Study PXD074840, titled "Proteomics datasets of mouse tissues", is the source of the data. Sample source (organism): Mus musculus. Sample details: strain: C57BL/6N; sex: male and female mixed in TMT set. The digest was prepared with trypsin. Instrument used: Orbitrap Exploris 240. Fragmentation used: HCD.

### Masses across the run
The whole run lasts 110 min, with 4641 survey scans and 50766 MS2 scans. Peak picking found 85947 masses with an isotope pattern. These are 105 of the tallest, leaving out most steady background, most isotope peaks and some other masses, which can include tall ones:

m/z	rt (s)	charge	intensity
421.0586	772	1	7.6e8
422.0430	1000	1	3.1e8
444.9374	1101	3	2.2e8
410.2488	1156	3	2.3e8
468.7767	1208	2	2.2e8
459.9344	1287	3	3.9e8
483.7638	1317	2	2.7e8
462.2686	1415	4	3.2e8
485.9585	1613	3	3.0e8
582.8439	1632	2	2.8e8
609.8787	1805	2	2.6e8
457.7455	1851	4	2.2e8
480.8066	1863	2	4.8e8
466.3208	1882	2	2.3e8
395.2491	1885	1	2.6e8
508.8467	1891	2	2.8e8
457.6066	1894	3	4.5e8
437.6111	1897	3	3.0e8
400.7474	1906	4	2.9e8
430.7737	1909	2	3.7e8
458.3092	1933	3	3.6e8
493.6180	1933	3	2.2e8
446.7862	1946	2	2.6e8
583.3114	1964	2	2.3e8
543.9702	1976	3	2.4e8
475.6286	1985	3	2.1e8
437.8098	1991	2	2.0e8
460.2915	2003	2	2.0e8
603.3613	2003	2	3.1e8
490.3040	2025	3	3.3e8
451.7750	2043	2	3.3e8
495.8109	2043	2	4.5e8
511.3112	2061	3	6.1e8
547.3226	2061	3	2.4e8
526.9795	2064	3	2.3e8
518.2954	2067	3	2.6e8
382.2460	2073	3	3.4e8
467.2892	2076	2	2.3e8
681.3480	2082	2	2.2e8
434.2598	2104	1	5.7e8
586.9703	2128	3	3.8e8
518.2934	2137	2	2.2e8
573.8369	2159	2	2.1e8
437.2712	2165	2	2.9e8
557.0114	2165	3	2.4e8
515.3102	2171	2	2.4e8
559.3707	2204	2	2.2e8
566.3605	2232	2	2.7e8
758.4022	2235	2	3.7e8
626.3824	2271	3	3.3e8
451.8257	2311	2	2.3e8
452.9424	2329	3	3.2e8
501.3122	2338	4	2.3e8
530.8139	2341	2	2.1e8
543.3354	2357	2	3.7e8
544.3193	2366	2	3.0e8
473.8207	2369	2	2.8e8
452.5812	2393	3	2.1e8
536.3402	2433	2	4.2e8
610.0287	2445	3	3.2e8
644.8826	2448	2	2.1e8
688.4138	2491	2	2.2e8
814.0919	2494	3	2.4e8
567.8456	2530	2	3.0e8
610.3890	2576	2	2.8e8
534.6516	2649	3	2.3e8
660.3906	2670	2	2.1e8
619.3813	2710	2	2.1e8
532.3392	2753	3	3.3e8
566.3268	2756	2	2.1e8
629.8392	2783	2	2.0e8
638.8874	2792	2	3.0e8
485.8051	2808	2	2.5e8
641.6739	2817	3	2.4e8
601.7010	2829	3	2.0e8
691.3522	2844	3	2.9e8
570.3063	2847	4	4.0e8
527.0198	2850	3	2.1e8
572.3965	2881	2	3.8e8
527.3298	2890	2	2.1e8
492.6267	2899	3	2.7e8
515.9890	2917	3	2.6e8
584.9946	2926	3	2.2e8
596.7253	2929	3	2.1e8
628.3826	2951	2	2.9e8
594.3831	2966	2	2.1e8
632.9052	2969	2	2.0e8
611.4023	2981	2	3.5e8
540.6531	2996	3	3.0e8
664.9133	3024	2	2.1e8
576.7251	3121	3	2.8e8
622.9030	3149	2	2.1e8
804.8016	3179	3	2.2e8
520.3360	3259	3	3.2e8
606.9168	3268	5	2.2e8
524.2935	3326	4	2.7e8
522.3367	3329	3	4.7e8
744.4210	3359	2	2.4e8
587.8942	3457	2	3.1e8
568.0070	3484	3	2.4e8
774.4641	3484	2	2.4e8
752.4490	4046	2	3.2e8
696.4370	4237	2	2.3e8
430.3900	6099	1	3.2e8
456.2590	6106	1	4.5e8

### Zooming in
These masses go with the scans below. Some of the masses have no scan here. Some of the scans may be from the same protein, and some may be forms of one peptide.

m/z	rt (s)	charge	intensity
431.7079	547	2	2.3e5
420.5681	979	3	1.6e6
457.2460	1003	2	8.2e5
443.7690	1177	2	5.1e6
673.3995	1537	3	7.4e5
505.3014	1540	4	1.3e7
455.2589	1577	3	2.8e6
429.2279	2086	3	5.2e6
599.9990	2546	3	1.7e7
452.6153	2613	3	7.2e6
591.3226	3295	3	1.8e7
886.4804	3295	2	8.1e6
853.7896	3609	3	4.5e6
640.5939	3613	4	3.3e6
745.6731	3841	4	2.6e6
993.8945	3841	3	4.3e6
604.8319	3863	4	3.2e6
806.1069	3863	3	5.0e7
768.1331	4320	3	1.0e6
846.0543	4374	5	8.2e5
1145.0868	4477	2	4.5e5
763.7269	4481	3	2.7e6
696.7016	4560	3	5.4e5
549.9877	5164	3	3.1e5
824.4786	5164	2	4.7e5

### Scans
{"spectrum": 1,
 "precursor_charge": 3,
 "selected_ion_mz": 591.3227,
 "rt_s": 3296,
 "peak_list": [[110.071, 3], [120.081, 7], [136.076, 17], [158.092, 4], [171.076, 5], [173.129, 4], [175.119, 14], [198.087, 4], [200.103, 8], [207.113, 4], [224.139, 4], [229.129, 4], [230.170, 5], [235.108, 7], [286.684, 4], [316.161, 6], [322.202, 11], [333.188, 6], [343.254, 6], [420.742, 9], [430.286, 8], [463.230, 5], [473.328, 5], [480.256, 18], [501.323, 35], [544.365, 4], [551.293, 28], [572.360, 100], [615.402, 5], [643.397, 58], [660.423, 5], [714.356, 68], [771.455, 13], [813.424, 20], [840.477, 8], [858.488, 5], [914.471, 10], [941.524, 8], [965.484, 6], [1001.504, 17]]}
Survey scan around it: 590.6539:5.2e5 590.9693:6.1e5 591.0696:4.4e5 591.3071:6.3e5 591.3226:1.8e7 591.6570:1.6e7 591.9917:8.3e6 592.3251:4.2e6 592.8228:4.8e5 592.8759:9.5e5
Best hit: (tmt)-LSAAAQSTVYAFSAR
Match probability: 99%
Annotated peaks:
| m/z | ion |
|---|---|
| 120.081 | Imm-F |
| 136.076 | Imm-Y |
| 158.092 | y1-NH3 |
| 175.119 | y1 |
| 200.103 | internal AQ |
| 207.113 | internal YA-CO |
| 229.129 | y2-NH3 |
| 230.170 | tag ion |
| 235.108 | internal YA |
| 316.161 | y3-NH3 |
| 333.188 | y3 |
| 343.254 | b1 |
| 430.286 | b2 |
| 463.230 | y4-NH3 |
| 473.328 | a3 |
| 480.256 | y4 |
| 501.323 | b3 |
| 544.365 | a4 |
| 551.293 | y5 |
| 572.360 | b4 |
| 615.402 | a5 |
| 643.397 | b5 |
| 714.356 | y6 |
| 771.455 | b6 |
| 813.424 | y7 |
| 840.477 | b7-H2O |
| 858.488 | b7 |
| 914.471 | y8 |
| 941.524 | b8-H2O |
| 1001.504 | y9 |

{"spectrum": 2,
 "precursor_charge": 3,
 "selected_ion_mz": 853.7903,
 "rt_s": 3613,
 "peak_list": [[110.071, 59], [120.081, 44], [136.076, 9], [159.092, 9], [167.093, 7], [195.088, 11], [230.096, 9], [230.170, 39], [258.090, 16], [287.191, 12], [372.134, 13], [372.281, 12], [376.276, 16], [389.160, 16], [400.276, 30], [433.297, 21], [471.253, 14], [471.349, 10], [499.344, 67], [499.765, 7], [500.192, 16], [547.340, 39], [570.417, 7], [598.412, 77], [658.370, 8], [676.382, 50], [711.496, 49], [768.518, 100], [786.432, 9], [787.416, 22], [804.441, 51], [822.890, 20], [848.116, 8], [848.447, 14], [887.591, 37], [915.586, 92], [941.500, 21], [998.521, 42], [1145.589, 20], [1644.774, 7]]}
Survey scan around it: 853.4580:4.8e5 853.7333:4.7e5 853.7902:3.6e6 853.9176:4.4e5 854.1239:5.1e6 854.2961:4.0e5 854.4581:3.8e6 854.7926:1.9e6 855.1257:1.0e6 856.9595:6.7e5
Best hit: (tmt)-GLVVLGFPC(cam)NQFGHQENGK(tmt)
Match probability: 99%
Annotated peaks:
| m/z | ion |
|---|---|
| 110.071 | Imm-H |
| 120.081 | Imm-F |
| 167.093 | internal GH-CO |
| 195.088 | internal GH |
| 230.096 | internal PC(cam)-CO |
| 230.170 | tag ion |
| 258.090 | internal PC(cam) |
| 287.191 | b1 |
| 372.134 | internal PC(cam)N |
| 372.281 | a2 |
| 376.276 | y1 |
| 400.276 | b2 |
| 433.297 | y2 |
| 471.253 | y6++ |
| 471.349 | a3 |
| 499.344 | b3 |
| 499.765 | y7++ |
| 500.192 | internal PC(cam)NQ |
| 547.340 | y3 |
| 570.417 | a4 |
| 598.412 | b4 |
| 658.370 | y4-H2O |
| 676.382 | y4 |
| 711.496 | b5 |
| 768.518 | b6 |
| 786.432 | y5-H2O |
| 787.416 | y5-NH3 |
| 804.441 | y5 |
| 822.890 | y12++ |
| 848.116 | prec-NH3+++ |
| 848.447 | prec-NH3+++ M+1 |
| 887.591 | a7 |
| 915.586 | b7 |
| 941.500 | y6 |
| 998.521 | y7 |
| 1145.589 | y8 |
| 1644.774 | y12 |

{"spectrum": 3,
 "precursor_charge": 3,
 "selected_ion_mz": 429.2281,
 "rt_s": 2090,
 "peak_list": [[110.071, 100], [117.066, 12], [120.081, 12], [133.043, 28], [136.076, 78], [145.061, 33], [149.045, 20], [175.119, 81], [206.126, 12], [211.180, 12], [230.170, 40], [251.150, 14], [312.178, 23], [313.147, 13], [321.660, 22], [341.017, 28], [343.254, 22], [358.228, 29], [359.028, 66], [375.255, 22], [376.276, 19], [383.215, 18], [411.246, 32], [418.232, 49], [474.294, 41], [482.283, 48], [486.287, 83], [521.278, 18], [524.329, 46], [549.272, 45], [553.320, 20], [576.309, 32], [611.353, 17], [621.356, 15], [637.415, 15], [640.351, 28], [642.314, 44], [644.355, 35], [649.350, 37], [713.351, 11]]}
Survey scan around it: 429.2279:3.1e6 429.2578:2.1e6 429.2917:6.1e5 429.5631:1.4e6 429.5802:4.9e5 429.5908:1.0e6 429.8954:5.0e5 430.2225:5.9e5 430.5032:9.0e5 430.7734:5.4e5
Best hit: (tmt)-MGMPSGLAHR
Match probability: 99%
Annotated peaks:
| m/z | ion |
|---|---|
| 110.071 | Imm-H |
| 175.119 | y1 |
| 230.170 | tag ion |
| 312.178 | y2 |
| 383.215 | y3 |
| 418.232 | b2 |
| 521.278 | a3 |
| 549.272 | b3 |
| 553.320 | y5 |
| 640.351 | y6 |

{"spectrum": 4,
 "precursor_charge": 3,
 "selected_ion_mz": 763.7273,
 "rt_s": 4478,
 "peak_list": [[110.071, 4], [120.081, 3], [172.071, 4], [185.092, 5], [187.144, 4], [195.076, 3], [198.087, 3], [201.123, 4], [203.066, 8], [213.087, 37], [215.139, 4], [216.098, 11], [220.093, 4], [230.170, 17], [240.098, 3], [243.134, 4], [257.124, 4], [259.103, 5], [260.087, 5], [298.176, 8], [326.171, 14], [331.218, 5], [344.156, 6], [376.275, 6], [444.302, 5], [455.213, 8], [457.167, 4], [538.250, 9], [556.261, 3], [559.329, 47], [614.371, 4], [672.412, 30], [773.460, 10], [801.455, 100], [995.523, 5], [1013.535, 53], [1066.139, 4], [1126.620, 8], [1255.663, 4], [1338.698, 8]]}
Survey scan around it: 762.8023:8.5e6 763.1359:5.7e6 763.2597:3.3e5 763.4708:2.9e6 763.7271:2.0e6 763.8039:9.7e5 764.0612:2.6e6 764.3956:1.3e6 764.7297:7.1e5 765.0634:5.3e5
Best hit: (tmt)-TIDIEPDIETLLSQQSGNS
Match probability: 99%
Annotated peaks:
| m/z | ion |
|---|---|
| 172.071 | internal GN |
| 185.092 | internal PD-CO |
| 187.144 | internal TL-CO |
| 198.087 | internal SQ-H2O |
| 201.123 | internal LS |
| 203.066 | y2-NH3 |
| 213.087 | internal PD |
| 215.139 | internal TL |
| 216.098 | internal SQ |
| 220.093 | y2 |
| 230.170 | tag ion |
| 243.134 | internal IE |
| 257.124 | internal QQ |
| 259.103 | y3-H2O |
| 260.087 | y3-NH3 |
| 326.171 | internal PDI |
| 331.218 | b1 |
| 344.156 | internal SQQ |
| 444.302 | b2 |
| 455.213 | internal DIEP |
| 556.261 | internal PDIET |
| 559.329 | b3 |
| 672.412 | b4 |
| 773.460 | a5 |
| 801.455 | b5 |
| 995.523 | b7-H2O |
| 1013.535 | b7 |
| 1126.620 | b8 |
| 1255.663 | b9 |
| 1338.698 | b10-H2O |

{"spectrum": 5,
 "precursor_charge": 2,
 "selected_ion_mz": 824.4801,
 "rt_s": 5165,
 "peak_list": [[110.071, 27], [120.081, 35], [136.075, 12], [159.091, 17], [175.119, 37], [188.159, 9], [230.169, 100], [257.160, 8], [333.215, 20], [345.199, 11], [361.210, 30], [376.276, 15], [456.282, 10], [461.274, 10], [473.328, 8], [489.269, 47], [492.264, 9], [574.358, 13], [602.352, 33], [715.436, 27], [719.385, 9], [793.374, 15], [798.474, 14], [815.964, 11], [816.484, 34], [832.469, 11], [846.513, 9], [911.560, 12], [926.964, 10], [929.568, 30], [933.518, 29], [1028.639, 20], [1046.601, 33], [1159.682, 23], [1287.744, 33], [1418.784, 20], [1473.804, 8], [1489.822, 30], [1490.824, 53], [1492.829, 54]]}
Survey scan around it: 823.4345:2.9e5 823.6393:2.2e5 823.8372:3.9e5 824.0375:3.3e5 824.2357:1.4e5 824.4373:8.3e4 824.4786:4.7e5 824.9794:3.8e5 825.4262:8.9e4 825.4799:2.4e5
Best hit: (tmt)-MQLLTLVQSMVR
Match probability: 99%
Annotated peaks:
| m/z | ion |
|---|---|
| 175.119 | y1 |
| 230.169 | tag ion |
| 257.160 | y2-NH3 |
| 333.215 | a1 |
| 361.210 | b1 |
| 456.282 | internal QLLT |
| 461.274 | a2 |
| 489.269 | b2 |
| 492.264 | y4 |
| 574.358 | a3 |
| 602.352 | b3 |
| 715.436 | b4 |
| 719.385 | y6 |
| 798.474 | b5-H2O |
| 815.964 | prec-NH3++ |
| 816.484 | b5 |
| 832.469 | y7 |
| 911.560 | b6-H2O |
| 929.568 | b6 |
| 933.518 | y8 |
| 1028.639 | b7 |
| 1046.601 | y9 |
| 1159.682 | y10 |
| 1287.744 | y11 |

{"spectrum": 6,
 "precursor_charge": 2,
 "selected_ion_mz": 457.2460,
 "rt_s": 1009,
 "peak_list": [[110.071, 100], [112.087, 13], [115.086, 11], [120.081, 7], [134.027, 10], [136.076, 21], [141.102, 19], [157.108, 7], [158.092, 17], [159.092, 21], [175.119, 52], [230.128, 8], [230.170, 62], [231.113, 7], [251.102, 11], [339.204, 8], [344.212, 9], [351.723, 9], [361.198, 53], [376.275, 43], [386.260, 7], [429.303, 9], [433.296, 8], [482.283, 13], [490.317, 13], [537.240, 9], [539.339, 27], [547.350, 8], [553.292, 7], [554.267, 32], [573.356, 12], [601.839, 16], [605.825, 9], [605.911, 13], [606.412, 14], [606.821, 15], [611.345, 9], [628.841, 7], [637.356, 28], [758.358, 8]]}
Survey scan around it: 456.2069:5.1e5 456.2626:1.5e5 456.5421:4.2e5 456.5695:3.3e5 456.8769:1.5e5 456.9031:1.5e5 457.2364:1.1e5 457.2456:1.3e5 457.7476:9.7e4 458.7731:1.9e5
Best hit: unknown

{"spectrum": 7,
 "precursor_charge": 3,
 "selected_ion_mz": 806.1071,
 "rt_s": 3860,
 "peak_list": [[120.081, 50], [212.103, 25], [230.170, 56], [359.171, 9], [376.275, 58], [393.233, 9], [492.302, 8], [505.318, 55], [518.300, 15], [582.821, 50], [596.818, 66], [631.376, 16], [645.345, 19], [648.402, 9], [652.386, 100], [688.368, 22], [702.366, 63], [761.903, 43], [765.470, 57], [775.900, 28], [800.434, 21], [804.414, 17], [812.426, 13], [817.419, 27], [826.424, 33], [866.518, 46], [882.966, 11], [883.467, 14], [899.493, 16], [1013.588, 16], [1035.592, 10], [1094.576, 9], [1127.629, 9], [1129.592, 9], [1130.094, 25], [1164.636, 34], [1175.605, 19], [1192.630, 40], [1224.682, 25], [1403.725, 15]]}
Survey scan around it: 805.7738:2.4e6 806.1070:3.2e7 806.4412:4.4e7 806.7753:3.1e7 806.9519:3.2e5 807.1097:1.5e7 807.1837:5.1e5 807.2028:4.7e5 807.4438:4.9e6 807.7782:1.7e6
Best hit: (tmt)-YVRPGGGFEPNFTLFEK(tmt)
Match probability: 99%
Annotated peaks:
| m/z | ion |
|---|---|
| 120.081 | Imm-F |
| 212.103 | internal PN |
| 230.170 | tag ion |
| 359.171 | internal PNF |
| 376.275 | y1 |
| 393.233 | b1 |
| 492.302 | b2 |
| 505.318 | y2 |
| 596.818 | b9++ |
| 631.376 | b3-NH3 |
| 645.345 | b10++ |
| 648.402 | b3 |
| 652.386 | y3 |
| 702.366 | b11++ |
| 765.470 | y4 |
| 775.900 | b12++ |
| 800.434 | prec-NH3+++ |
| 817.419 | b13-H2O++ |
| 826.424 | b13++ |
| 866.518 | y5 |
| 882.966 | b14++ |
| 883.467 | b14++ M+1 |
| 899.493 | b7-NH3 |
| 1013.588 | y6 |
| 1127.629 | y7 |
| 1164.636 | a9 |
| 1175.605 | b9-NH3 |
| 1192.630 | b9 |
| 1224.682 | y8 |
| 1403.725 | b11 |

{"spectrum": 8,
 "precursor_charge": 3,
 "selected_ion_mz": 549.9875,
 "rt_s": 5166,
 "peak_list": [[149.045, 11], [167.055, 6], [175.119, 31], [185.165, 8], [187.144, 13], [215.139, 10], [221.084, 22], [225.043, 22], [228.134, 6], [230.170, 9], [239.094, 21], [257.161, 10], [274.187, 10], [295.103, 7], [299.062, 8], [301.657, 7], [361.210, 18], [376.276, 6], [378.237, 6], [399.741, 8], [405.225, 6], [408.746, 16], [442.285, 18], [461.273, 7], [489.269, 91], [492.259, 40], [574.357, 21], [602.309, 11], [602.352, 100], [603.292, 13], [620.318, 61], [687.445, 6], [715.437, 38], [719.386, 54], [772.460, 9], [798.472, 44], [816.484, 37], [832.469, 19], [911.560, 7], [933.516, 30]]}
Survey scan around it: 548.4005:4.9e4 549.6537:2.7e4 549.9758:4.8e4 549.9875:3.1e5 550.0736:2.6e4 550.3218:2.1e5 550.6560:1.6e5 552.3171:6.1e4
The same neutral mass as scan 5, at another charge and at about the same time. Shared peaks include that scan's b3, b4, b5, y1, y4, y6, y7 and y8.
Best hit: (tmt)-MQLLTLVQSMVR
Match probability: 99%
Annotated peaks:
| m/z | ion |
|---|---|
| 175.119 | y1 |
| 187.144 | internal LT-CO |
| 215.139 | internal LT |
| 228.134 | internal VQ |
| 230.170 | tag ion |
| 257.161 | y2-NH3 |
| 274.187 | y2 |
| 301.657 | y5-H2O++ |
| 361.210 | b1 |
| 405.225 | y3 |
| 461.273 | a2 |
| 489.269 | b2 |
| 492.259 | y4 |
| 574.357 | a3 |
| 602.309 | y5-H2O |
| 602.352 | b3 |
| 603.292 | y5-NH3 |
| 620.318 | y5 |
| 687.445 | a4 |
| 715.437 | b4 |
| 719.386 | y6 |
| 798.472 | b5-H2O |
| 816.484 | b5 |
| 832.469 | y7 |
| 911.560 | b6-H2O |
| 933.516 | y8 |

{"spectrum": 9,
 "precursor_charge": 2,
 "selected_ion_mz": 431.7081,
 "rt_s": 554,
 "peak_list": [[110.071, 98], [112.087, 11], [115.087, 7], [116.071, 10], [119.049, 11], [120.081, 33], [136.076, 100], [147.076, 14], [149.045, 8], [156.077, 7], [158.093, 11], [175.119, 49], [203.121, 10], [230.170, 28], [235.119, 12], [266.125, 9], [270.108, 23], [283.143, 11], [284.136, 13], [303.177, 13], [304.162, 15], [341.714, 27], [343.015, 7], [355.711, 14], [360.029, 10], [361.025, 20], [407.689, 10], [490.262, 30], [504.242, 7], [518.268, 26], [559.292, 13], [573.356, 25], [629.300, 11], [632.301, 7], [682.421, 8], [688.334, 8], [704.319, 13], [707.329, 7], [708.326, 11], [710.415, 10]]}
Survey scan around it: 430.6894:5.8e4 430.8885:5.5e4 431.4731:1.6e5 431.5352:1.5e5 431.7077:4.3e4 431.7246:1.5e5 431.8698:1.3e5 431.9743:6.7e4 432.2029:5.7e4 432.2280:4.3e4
Best hit: unknown

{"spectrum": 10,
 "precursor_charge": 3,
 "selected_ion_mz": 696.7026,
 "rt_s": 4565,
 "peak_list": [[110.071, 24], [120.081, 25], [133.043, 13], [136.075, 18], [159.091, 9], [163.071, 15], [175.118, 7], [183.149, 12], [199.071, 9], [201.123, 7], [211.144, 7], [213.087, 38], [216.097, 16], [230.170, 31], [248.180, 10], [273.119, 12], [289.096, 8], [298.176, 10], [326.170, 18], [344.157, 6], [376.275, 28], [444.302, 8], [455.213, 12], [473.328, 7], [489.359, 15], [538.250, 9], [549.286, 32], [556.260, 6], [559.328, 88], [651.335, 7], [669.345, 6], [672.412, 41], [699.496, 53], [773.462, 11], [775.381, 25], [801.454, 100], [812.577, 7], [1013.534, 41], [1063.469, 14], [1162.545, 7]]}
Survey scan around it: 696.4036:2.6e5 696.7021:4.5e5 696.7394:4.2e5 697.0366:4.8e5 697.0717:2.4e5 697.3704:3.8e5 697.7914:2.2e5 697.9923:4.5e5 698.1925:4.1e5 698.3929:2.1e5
Relative to scan 4, this peptide measures about 201.07 Da lighter. Shared peaks include that scan's b2, b3, b4, b5 and b7.
Best hit: (tmt)-TIDIEPDIETLLSQQSG
Match probability: 90%
Annotated peaks:
| m/z | ion |
|---|---|
| 163.071 | y2 |
| 230.170 | tag ion |
| 273.119 | y3-H2O |
| 326.170 | internal PDI |
| 344.157 | internal SQQ |
| 444.302 | b2 |
| 455.213 | internal DIEP |
| 556.260 | internal PDIET |
| 559.328 | b3 |
| 669.345 | internal PDIETL |
| 672.412 | b4 |
| 773.462 | a5 |
| 801.454 | b5 |
| 1013.534 | b7 |

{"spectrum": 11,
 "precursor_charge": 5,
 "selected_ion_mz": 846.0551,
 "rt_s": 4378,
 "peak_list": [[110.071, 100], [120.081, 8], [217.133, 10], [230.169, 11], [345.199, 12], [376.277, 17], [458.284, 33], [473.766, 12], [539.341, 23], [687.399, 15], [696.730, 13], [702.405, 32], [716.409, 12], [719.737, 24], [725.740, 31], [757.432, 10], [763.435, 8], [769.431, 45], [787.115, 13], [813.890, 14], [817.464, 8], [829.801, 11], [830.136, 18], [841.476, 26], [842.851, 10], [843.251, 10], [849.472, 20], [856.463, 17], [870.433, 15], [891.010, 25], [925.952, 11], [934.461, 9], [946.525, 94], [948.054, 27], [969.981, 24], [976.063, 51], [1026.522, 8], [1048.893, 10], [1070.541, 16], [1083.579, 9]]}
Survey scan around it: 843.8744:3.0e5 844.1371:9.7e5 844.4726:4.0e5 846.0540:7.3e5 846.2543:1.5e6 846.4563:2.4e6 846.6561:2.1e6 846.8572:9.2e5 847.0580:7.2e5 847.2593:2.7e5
Best hit: (tmt)-DIPVDSPELK(tmt)EVLGHSIAQLNAENDHPFYYK(tmt)
Match probability: 99%
Annotated peaks:
| m/z | ion |
|---|---|
| 110.071 | Imm-H |
| 120.081 | Imm-F |
| 230.169 | tag ion |
| 345.199 | b1 |
| 376.277 | y1 |
| 458.284 | b2 |
| 473.766 | y5++ |
| 539.341 | y2 |
| 696.730 | b15+++ |
| 702.405 | y3 |
| 725.740 | b16+++ |
| 763.435 | b17+++ |
| 769.431 | b5 |
| 787.115 | b18+++ |
| 813.890 | y11++ |
| 829.801 | b19+++ |
| 830.136 | b19+++ M+1 |
| 841.476 | b11++ |
| 849.472 | y4 |
| 856.463 | b6 |
| 870.433 | y12++ |
| 891.010 | b12++ |
| 925.952 | y13-NH3++ |
| 934.461 | y13++ |
| 946.525 | y5 |
| 969.981 | y14++ |
| 976.063 | b14++ |
| 1026.522 | y15++ |
| 1048.893 | y23+++ |
| 1083.579 | y6 |

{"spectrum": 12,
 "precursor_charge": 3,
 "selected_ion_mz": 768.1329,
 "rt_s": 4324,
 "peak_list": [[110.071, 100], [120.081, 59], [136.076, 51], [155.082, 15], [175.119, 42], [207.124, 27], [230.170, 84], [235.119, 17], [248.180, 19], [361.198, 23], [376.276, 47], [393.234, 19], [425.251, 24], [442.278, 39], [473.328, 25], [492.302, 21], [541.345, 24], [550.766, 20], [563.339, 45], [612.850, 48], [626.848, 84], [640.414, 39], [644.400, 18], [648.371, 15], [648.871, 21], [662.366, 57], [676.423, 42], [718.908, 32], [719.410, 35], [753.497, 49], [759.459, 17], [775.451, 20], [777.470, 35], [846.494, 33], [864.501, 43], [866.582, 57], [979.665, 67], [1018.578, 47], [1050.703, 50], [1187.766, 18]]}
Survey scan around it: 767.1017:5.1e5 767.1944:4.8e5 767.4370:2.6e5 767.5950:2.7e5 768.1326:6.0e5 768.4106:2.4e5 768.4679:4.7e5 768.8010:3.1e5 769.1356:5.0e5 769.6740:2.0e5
Best hit: (tmt)-YVALTSPGPHALLLVVPLGR
Match probability: 99%
Annotated peaks:
| m/z | ion |
|---|---|
| 110.071 | Imm-H |
| 136.076 | Imm-Y |
| 155.082 | internal PG |
| 175.119 | y1 |
| 207.124 | internal PH-CO |
| 230.170 | tag ion |
| 235.119 | internal PH |
| 393.234 | b1 |
| 425.251 | y4-NH3 |
| 442.278 | y4 |
| 492.302 | b2 |
| 541.345 | y5 |
| 563.339 | b3 |
| 626.848 | b10++ |
| 640.414 | y6 |
| 662.366 | b11++ |
| 676.423 | b4 |
| 718.908 | b12++ |
| 719.410 | b12++ M+1 |
| 753.497 | y7 |
| 759.459 | b5-H2O |
| 775.451 | b13++ |
| 777.470 | b5 |
| 846.494 | b6-H2O |
| 864.501 | b6 |
| 866.582 | y8 |
| 979.665 | y9 |
| 1018.578 | b8 |
| 1050.703 | y10 |
| 1187.766 | y11 |

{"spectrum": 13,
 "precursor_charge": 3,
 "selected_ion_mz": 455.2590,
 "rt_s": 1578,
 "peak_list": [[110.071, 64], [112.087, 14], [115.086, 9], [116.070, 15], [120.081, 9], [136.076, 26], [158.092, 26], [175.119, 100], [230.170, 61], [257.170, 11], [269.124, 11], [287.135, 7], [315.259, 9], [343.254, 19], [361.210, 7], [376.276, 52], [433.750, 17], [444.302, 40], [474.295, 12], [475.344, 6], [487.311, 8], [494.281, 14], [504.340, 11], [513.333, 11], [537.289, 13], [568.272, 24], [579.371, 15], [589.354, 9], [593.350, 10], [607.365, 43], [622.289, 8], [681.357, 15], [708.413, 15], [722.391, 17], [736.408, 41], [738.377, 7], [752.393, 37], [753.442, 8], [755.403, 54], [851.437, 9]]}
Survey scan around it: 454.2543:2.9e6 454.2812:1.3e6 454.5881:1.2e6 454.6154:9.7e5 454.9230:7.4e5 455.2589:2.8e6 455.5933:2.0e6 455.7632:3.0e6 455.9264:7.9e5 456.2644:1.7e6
Best hit: (tmt)-YTVEEHK(tmt)
Match probability: 98%
Annotated peaks:
| m/z | ion |
|---|---|
| 110.071 | Imm-H |
| 136.076 | Imm-Y |
| 230.170 | tag ion |
| 257.170 | y2++ |
| 376.276 | y1 |
| 494.281 | b2 |
| 513.333 | y2 |
| 593.350 | b3 |
| 722.391 | b4 |
| 851.437 | b5 |

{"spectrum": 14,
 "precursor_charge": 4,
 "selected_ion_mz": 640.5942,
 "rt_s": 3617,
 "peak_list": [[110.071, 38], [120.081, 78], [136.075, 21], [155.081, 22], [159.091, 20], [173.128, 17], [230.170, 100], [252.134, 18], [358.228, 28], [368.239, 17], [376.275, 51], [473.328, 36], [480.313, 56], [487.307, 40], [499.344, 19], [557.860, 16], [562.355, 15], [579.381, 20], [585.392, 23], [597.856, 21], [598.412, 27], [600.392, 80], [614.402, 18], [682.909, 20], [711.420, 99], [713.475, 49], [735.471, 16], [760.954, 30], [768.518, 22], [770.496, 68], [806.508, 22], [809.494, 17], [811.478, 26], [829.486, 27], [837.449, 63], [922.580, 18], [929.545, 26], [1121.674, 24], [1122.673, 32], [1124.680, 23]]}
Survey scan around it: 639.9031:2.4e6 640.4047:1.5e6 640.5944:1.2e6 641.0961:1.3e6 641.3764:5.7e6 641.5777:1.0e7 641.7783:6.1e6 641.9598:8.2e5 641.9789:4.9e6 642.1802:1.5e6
Same neutral mass as scan 2, at another charge and at about the same time. The peaks in common include that scan's b3, b4, b6 and y1.
Best hit: (tmt)-GLVVLGFPC(cam)NQFGHQENGK(tmt)
Match probability: 60%
Annotated peaks:
| m/z | ion |
|---|---|
| 110.071 | Imm-H |
| 120.081 | Imm-F |
| 230.170 | tag ion |
| 376.275 | y1 |
| 499.344 | b3 |
| 598.412 | b4 |
| 768.518 | b6 |

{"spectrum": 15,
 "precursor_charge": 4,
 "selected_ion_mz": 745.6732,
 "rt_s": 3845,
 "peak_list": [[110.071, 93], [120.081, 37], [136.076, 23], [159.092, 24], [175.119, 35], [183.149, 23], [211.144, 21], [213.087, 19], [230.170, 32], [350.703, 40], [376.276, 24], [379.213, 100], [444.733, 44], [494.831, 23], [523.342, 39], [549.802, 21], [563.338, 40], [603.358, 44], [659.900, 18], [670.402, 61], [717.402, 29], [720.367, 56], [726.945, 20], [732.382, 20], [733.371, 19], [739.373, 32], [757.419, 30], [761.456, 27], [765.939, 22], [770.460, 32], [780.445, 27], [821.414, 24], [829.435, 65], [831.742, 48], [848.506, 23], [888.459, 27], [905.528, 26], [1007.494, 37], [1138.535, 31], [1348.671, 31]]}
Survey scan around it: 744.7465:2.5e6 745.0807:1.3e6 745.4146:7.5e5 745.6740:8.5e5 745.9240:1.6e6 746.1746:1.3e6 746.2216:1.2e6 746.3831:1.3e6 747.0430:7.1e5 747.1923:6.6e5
Best hit: (tmt)-LK(tmt)PEQLGDISVGNVLEPGAGAVMAR
Match probability: 90%
Annotated peaks:
| m/z | ion |
|---|---|
| 175.119 | y1 |
| 230.170 | tag ion |
| 670.402 | b8++ |
| 726.945 | b9++ |
| 732.382 | y8 |
| 761.456 | b10-H2O++ |
| 770.460 | b10++ |
| 829.435 | y9 |
| 848.506 | b12++ |
| 905.528 | b13++ |

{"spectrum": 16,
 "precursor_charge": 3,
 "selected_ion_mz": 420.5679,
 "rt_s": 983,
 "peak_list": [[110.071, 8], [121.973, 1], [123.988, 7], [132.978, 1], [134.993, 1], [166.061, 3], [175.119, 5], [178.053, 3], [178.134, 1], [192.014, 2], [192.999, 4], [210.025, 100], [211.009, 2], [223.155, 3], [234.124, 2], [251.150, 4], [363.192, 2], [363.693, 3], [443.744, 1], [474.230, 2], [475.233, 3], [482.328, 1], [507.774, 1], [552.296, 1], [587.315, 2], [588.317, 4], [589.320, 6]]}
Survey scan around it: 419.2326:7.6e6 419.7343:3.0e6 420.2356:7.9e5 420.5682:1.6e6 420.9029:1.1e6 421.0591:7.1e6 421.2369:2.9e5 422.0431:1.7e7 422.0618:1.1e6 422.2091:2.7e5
Best hit: (tmt)-RLEEEQAR
Match probability: 90%
Annotated peaks:
| m/z | ion |
|---|---|
| 175.119 | y1 |
| 443.744 | b5++ |
| 482.328 | b2-NH3 |
| 507.774 | b6++ |

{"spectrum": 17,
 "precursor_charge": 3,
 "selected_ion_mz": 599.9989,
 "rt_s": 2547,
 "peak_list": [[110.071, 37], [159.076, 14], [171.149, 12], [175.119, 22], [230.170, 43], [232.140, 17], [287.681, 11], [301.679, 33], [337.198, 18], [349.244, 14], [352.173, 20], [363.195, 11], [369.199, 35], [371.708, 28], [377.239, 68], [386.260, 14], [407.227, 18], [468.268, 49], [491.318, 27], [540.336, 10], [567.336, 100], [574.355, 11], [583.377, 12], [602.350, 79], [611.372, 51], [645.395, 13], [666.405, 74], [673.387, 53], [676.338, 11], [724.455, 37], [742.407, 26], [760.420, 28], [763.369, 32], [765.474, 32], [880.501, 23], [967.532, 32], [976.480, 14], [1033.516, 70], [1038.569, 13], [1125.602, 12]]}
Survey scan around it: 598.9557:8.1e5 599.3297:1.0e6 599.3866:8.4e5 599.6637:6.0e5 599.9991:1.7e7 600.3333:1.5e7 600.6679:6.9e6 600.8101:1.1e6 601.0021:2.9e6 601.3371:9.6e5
Best hit: (tmt)-FPQASASDVVVVHGR
Match probability: 99%
Annotated peaks:
| m/z | ion |
|---|---|
| 110.071 | Imm-H |
| 159.076 | internal AS |
| 175.119 | y1 |
| 230.170 | tag ion |
| 232.140 | y2 |
| 349.244 | a1 |
| 352.173 | y3-NH3 |
| 369.199 | y3 |
| 377.239 | b1 |
| 468.268 | y4 |
| 567.336 | y5 |
| 574.355 | a3 |
| 602.350 | b3 |
| 645.395 | a4 |
| 666.405 | y6 |
| 673.387 | b4 |
| 742.407 | b5-H2O |
| 760.420 | b5 |
| 765.474 | y7 |
| 880.501 | y8 |
| 967.532 | y9 |
| 1033.516 | b8 |
| 1038.569 | y10 |
| 1125.602 | y11 |

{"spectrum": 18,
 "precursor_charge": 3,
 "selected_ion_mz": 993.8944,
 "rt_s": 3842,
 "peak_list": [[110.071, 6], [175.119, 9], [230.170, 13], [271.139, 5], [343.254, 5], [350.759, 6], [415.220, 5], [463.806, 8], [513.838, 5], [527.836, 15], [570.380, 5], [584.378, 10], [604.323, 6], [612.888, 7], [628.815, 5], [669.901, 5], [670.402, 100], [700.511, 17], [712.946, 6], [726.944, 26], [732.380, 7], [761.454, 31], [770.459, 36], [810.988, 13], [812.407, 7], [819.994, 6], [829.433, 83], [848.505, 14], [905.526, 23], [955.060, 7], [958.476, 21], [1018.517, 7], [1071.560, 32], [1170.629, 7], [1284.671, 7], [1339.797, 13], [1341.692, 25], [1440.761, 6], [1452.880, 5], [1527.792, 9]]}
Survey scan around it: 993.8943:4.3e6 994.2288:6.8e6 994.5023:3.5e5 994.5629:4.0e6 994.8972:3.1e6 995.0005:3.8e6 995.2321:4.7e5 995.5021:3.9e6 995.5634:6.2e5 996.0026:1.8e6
The same neutral mass as scan 15, in a different charge state and at about the same time. Shared peaks include scan 15's b8++, b9++, b10++, b12++, b13++, y1, y8 and y9.
Best hit: (tmt)-LK(tmt)PEQLGDISVGNVLEPGAGAVMAR
Match probability: 99%
Annotated peaks:
| m/z | ion |
|---|---|
| 175.119 | y1 |
| 230.170 | tag ion |
| 271.139 | internal VGN |
| 343.254 | b1 |
| 350.759 | b2++ |
| 415.220 | y9++ |
| 463.806 | b4++ |
| 527.836 | b5++ |
| 584.378 | b6++ |
| 604.323 | y6 |
| 612.888 | b7++ |
| 670.402 | b8++ |
| 700.511 | b2 |
| 726.944 | b9++ |
| 732.380 | y8 |
| 761.454 | b10-H2O++ |
| 770.459 | b10++ |
| 810.988 | b11-H2O++ |
| 812.407 | y9-NH3 |
| 819.994 | b11++ |
| 829.433 | y9 |
| 848.505 | b12++ |
| 905.526 | b13++ |
| 955.060 | b14++ |
| 958.476 | y10 |
| 1071.560 | y11 |
| 1170.629 | y12 |
| 1284.671 | y13 |
| 1339.797 | b8 |
| 1341.692 | y14 |
| 1440.761 | y15 |
| 1452.880 | b9 |
| 1527.792 | y16 |

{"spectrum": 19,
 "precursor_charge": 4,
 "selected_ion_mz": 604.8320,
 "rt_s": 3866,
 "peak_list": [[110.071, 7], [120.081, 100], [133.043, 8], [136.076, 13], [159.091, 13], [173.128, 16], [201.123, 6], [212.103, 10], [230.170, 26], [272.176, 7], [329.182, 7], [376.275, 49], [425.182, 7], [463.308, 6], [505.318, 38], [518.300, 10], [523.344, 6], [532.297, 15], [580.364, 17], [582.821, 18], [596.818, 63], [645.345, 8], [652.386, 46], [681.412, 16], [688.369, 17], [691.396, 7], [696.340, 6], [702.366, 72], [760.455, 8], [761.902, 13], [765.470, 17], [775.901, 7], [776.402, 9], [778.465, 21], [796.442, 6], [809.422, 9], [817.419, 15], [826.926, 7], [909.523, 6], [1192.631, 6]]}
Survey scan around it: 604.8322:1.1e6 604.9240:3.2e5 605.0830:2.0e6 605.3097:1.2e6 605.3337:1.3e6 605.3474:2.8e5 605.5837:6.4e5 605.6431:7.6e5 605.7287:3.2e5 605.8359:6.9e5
The same neutral mass as scan 7, at another charge and at about the same time. Recurring here: that scan's b9++, b10++, b11++, b12++, y1, y2, y3 and y4.
Best hit: (tmt)-YVRPGGGFEPNFTLFEK(tmt)
Match probability: 99%
Annotated peaks:
| m/z | ion |
|---|---|
| 120.081 | Imm-F |
| 136.076 | Imm-Y |
| 212.103 | internal PN |
| 230.170 | tag ion |
| 376.275 | y1 |
| 505.318 | y2 |
| 532.297 | b8++ |
| 596.818 | b9++ |
| 645.345 | b10++ |
| 652.386 | y3 |
| 702.366 | b11++ |
| 765.470 | y4 |
| 775.901 | b12++ |
| 776.402 | b12++ M+1 |
| 817.419 | b13-H2O++ |
| 1192.631 | b9 |

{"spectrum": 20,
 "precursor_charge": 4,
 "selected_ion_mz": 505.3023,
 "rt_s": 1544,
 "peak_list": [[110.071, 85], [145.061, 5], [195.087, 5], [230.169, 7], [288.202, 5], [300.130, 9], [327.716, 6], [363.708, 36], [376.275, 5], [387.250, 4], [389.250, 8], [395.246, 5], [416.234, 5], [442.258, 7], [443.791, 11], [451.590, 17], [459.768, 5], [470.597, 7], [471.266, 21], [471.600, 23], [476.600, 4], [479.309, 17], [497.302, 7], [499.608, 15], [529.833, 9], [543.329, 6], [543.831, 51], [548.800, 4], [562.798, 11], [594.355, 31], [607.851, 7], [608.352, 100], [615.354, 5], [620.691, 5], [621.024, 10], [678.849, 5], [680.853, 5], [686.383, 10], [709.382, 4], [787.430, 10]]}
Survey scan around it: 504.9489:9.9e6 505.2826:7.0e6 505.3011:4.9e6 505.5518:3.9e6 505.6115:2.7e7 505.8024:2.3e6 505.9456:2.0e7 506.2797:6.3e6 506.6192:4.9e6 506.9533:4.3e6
Best hit: (tmt)-SK(tmt)DEPQRETLK(tmt)
Match probability: 90%
Annotated peaks:
| m/z | ion |
|---|---|
| 230.169 | tag ion |
| 376.275 | y1 |
| 395.246 | b3++ |
| 459.768 | b4++ |
| 615.354 | y8++ |

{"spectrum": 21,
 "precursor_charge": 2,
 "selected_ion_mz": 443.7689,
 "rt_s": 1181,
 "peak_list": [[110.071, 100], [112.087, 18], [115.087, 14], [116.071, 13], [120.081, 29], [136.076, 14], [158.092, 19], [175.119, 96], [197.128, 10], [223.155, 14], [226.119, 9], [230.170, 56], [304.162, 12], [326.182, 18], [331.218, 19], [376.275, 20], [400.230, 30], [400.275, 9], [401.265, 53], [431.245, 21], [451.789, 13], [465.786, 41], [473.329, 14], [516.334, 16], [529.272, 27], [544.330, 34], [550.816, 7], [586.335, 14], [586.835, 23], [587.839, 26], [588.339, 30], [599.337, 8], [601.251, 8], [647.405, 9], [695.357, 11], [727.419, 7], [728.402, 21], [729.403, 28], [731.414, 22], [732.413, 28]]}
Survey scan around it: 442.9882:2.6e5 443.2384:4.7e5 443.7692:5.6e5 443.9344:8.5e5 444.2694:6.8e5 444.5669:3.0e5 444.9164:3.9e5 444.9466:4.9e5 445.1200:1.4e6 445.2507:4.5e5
Best hit: (tmt)-GGSLPAR
Match probability: 60%
Annotated peaks:
| m/z | ion |
|---|---|
| 112.087 | Imm-R-NH3 |
| 158.092 | y1-NH3 |
| 175.119 | y1 |
| 230.170 | tag ion |
| 326.182 | y3-NH3 |
| 431.245 | b3 |
| 516.334 | a4 |
| 544.330 | b4 |

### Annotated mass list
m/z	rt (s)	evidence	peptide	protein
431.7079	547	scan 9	unknown	-
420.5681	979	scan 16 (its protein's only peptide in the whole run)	(tmt)-RLEEEQAR	Map7 (rests on one peptide)
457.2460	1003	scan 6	unknown	-
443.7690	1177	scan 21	(tmt)-GGSLPAR (uncertain)	-
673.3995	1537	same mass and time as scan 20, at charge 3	(tmt)-SK(tmt)DEPQRETLK(tmt)	Cd9
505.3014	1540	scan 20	(tmt)-SK(tmt)DEPQRETLK(tmt)	Cd9
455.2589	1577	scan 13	(tmt)-YTVEEHK(tmt)	Gimap4
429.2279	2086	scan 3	(tmt)-MGMPSGLAHR	Pycr3
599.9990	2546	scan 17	(tmt)-FPQASASDVVVVHGR	Acaa1a
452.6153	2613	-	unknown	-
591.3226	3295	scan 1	(tmt)-LSAAAQSTVYAFSAR	Gpx1
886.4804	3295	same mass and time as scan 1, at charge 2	(tmt)-LSAAAQSTVYAFSAR	Gpx1
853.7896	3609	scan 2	(tmt)-GLVVLGFPC(cam)NQFGHQENGK(tmt)	Gpx1
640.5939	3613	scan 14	(tmt)-GLVVLGFPC(cam)NQFGHQENGK(tmt) (uncertain)	Gpx1, if the peptide is right
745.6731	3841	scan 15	(tmt)-LK(tmt)PEQLGDISVGNVLEPGAGAVMAR	Acaa1a
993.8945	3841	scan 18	(tmt)-LK(tmt)PEQLGDISVGNVLEPGAGAVMAR	Acaa1a
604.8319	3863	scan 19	(tmt)-YVRPGGGFEPNFTLFEK(tmt)	Gpx1
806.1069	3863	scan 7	(tmt)-YVRPGGGFEPNFTLFEK(tmt)	Gpx1
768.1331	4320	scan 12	(tmt)-YVALTSPGPHALLLVVPLGR	Gimap4
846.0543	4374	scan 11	(tmt)-DIPVDSPELK(tmt)EVLGHSIAQLNAENDHPFYYK(tmt)	Kng1
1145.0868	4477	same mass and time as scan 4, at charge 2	(tmt)-TIDIEPDIETLLSQQSGNS	Gpx1
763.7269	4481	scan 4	(tmt)-TIDIEPDIETLLSQQSGNS	Gpx1
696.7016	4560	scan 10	(tmt)-TIDIEPDIETLLSQQSG	Gpx1
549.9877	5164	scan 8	(tmt)-MQLLTLVQSMVR	Gimap4
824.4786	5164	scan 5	(tmt)-MQLLTLVQSMVR	Gimap4

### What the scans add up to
- Scans 1, 2, 4, 7, 10 and 19: 5 peptides of Glutathione peroxidase 1 (Gpx1, P11352). These scans cover residues 6-20, 68-86, 96-112 and 183-201 of its 201 residues. Scan 14 may belong here too.
- Scans 5, 8, 12 and 13: 3 peptides of GTPase IMAP family member 4 (Gimap4, Q99JY3). These scans cover residues 106-132 and 203-214 of its 328 residues.
- Scans 15, 17 and 18: 2 peptides of 3-ketoacyl-CoA thiolase A, peroxisomal (Acaa1a, Q921H8). These scans cover residues 30-44 and 78-102 of its 424 residues.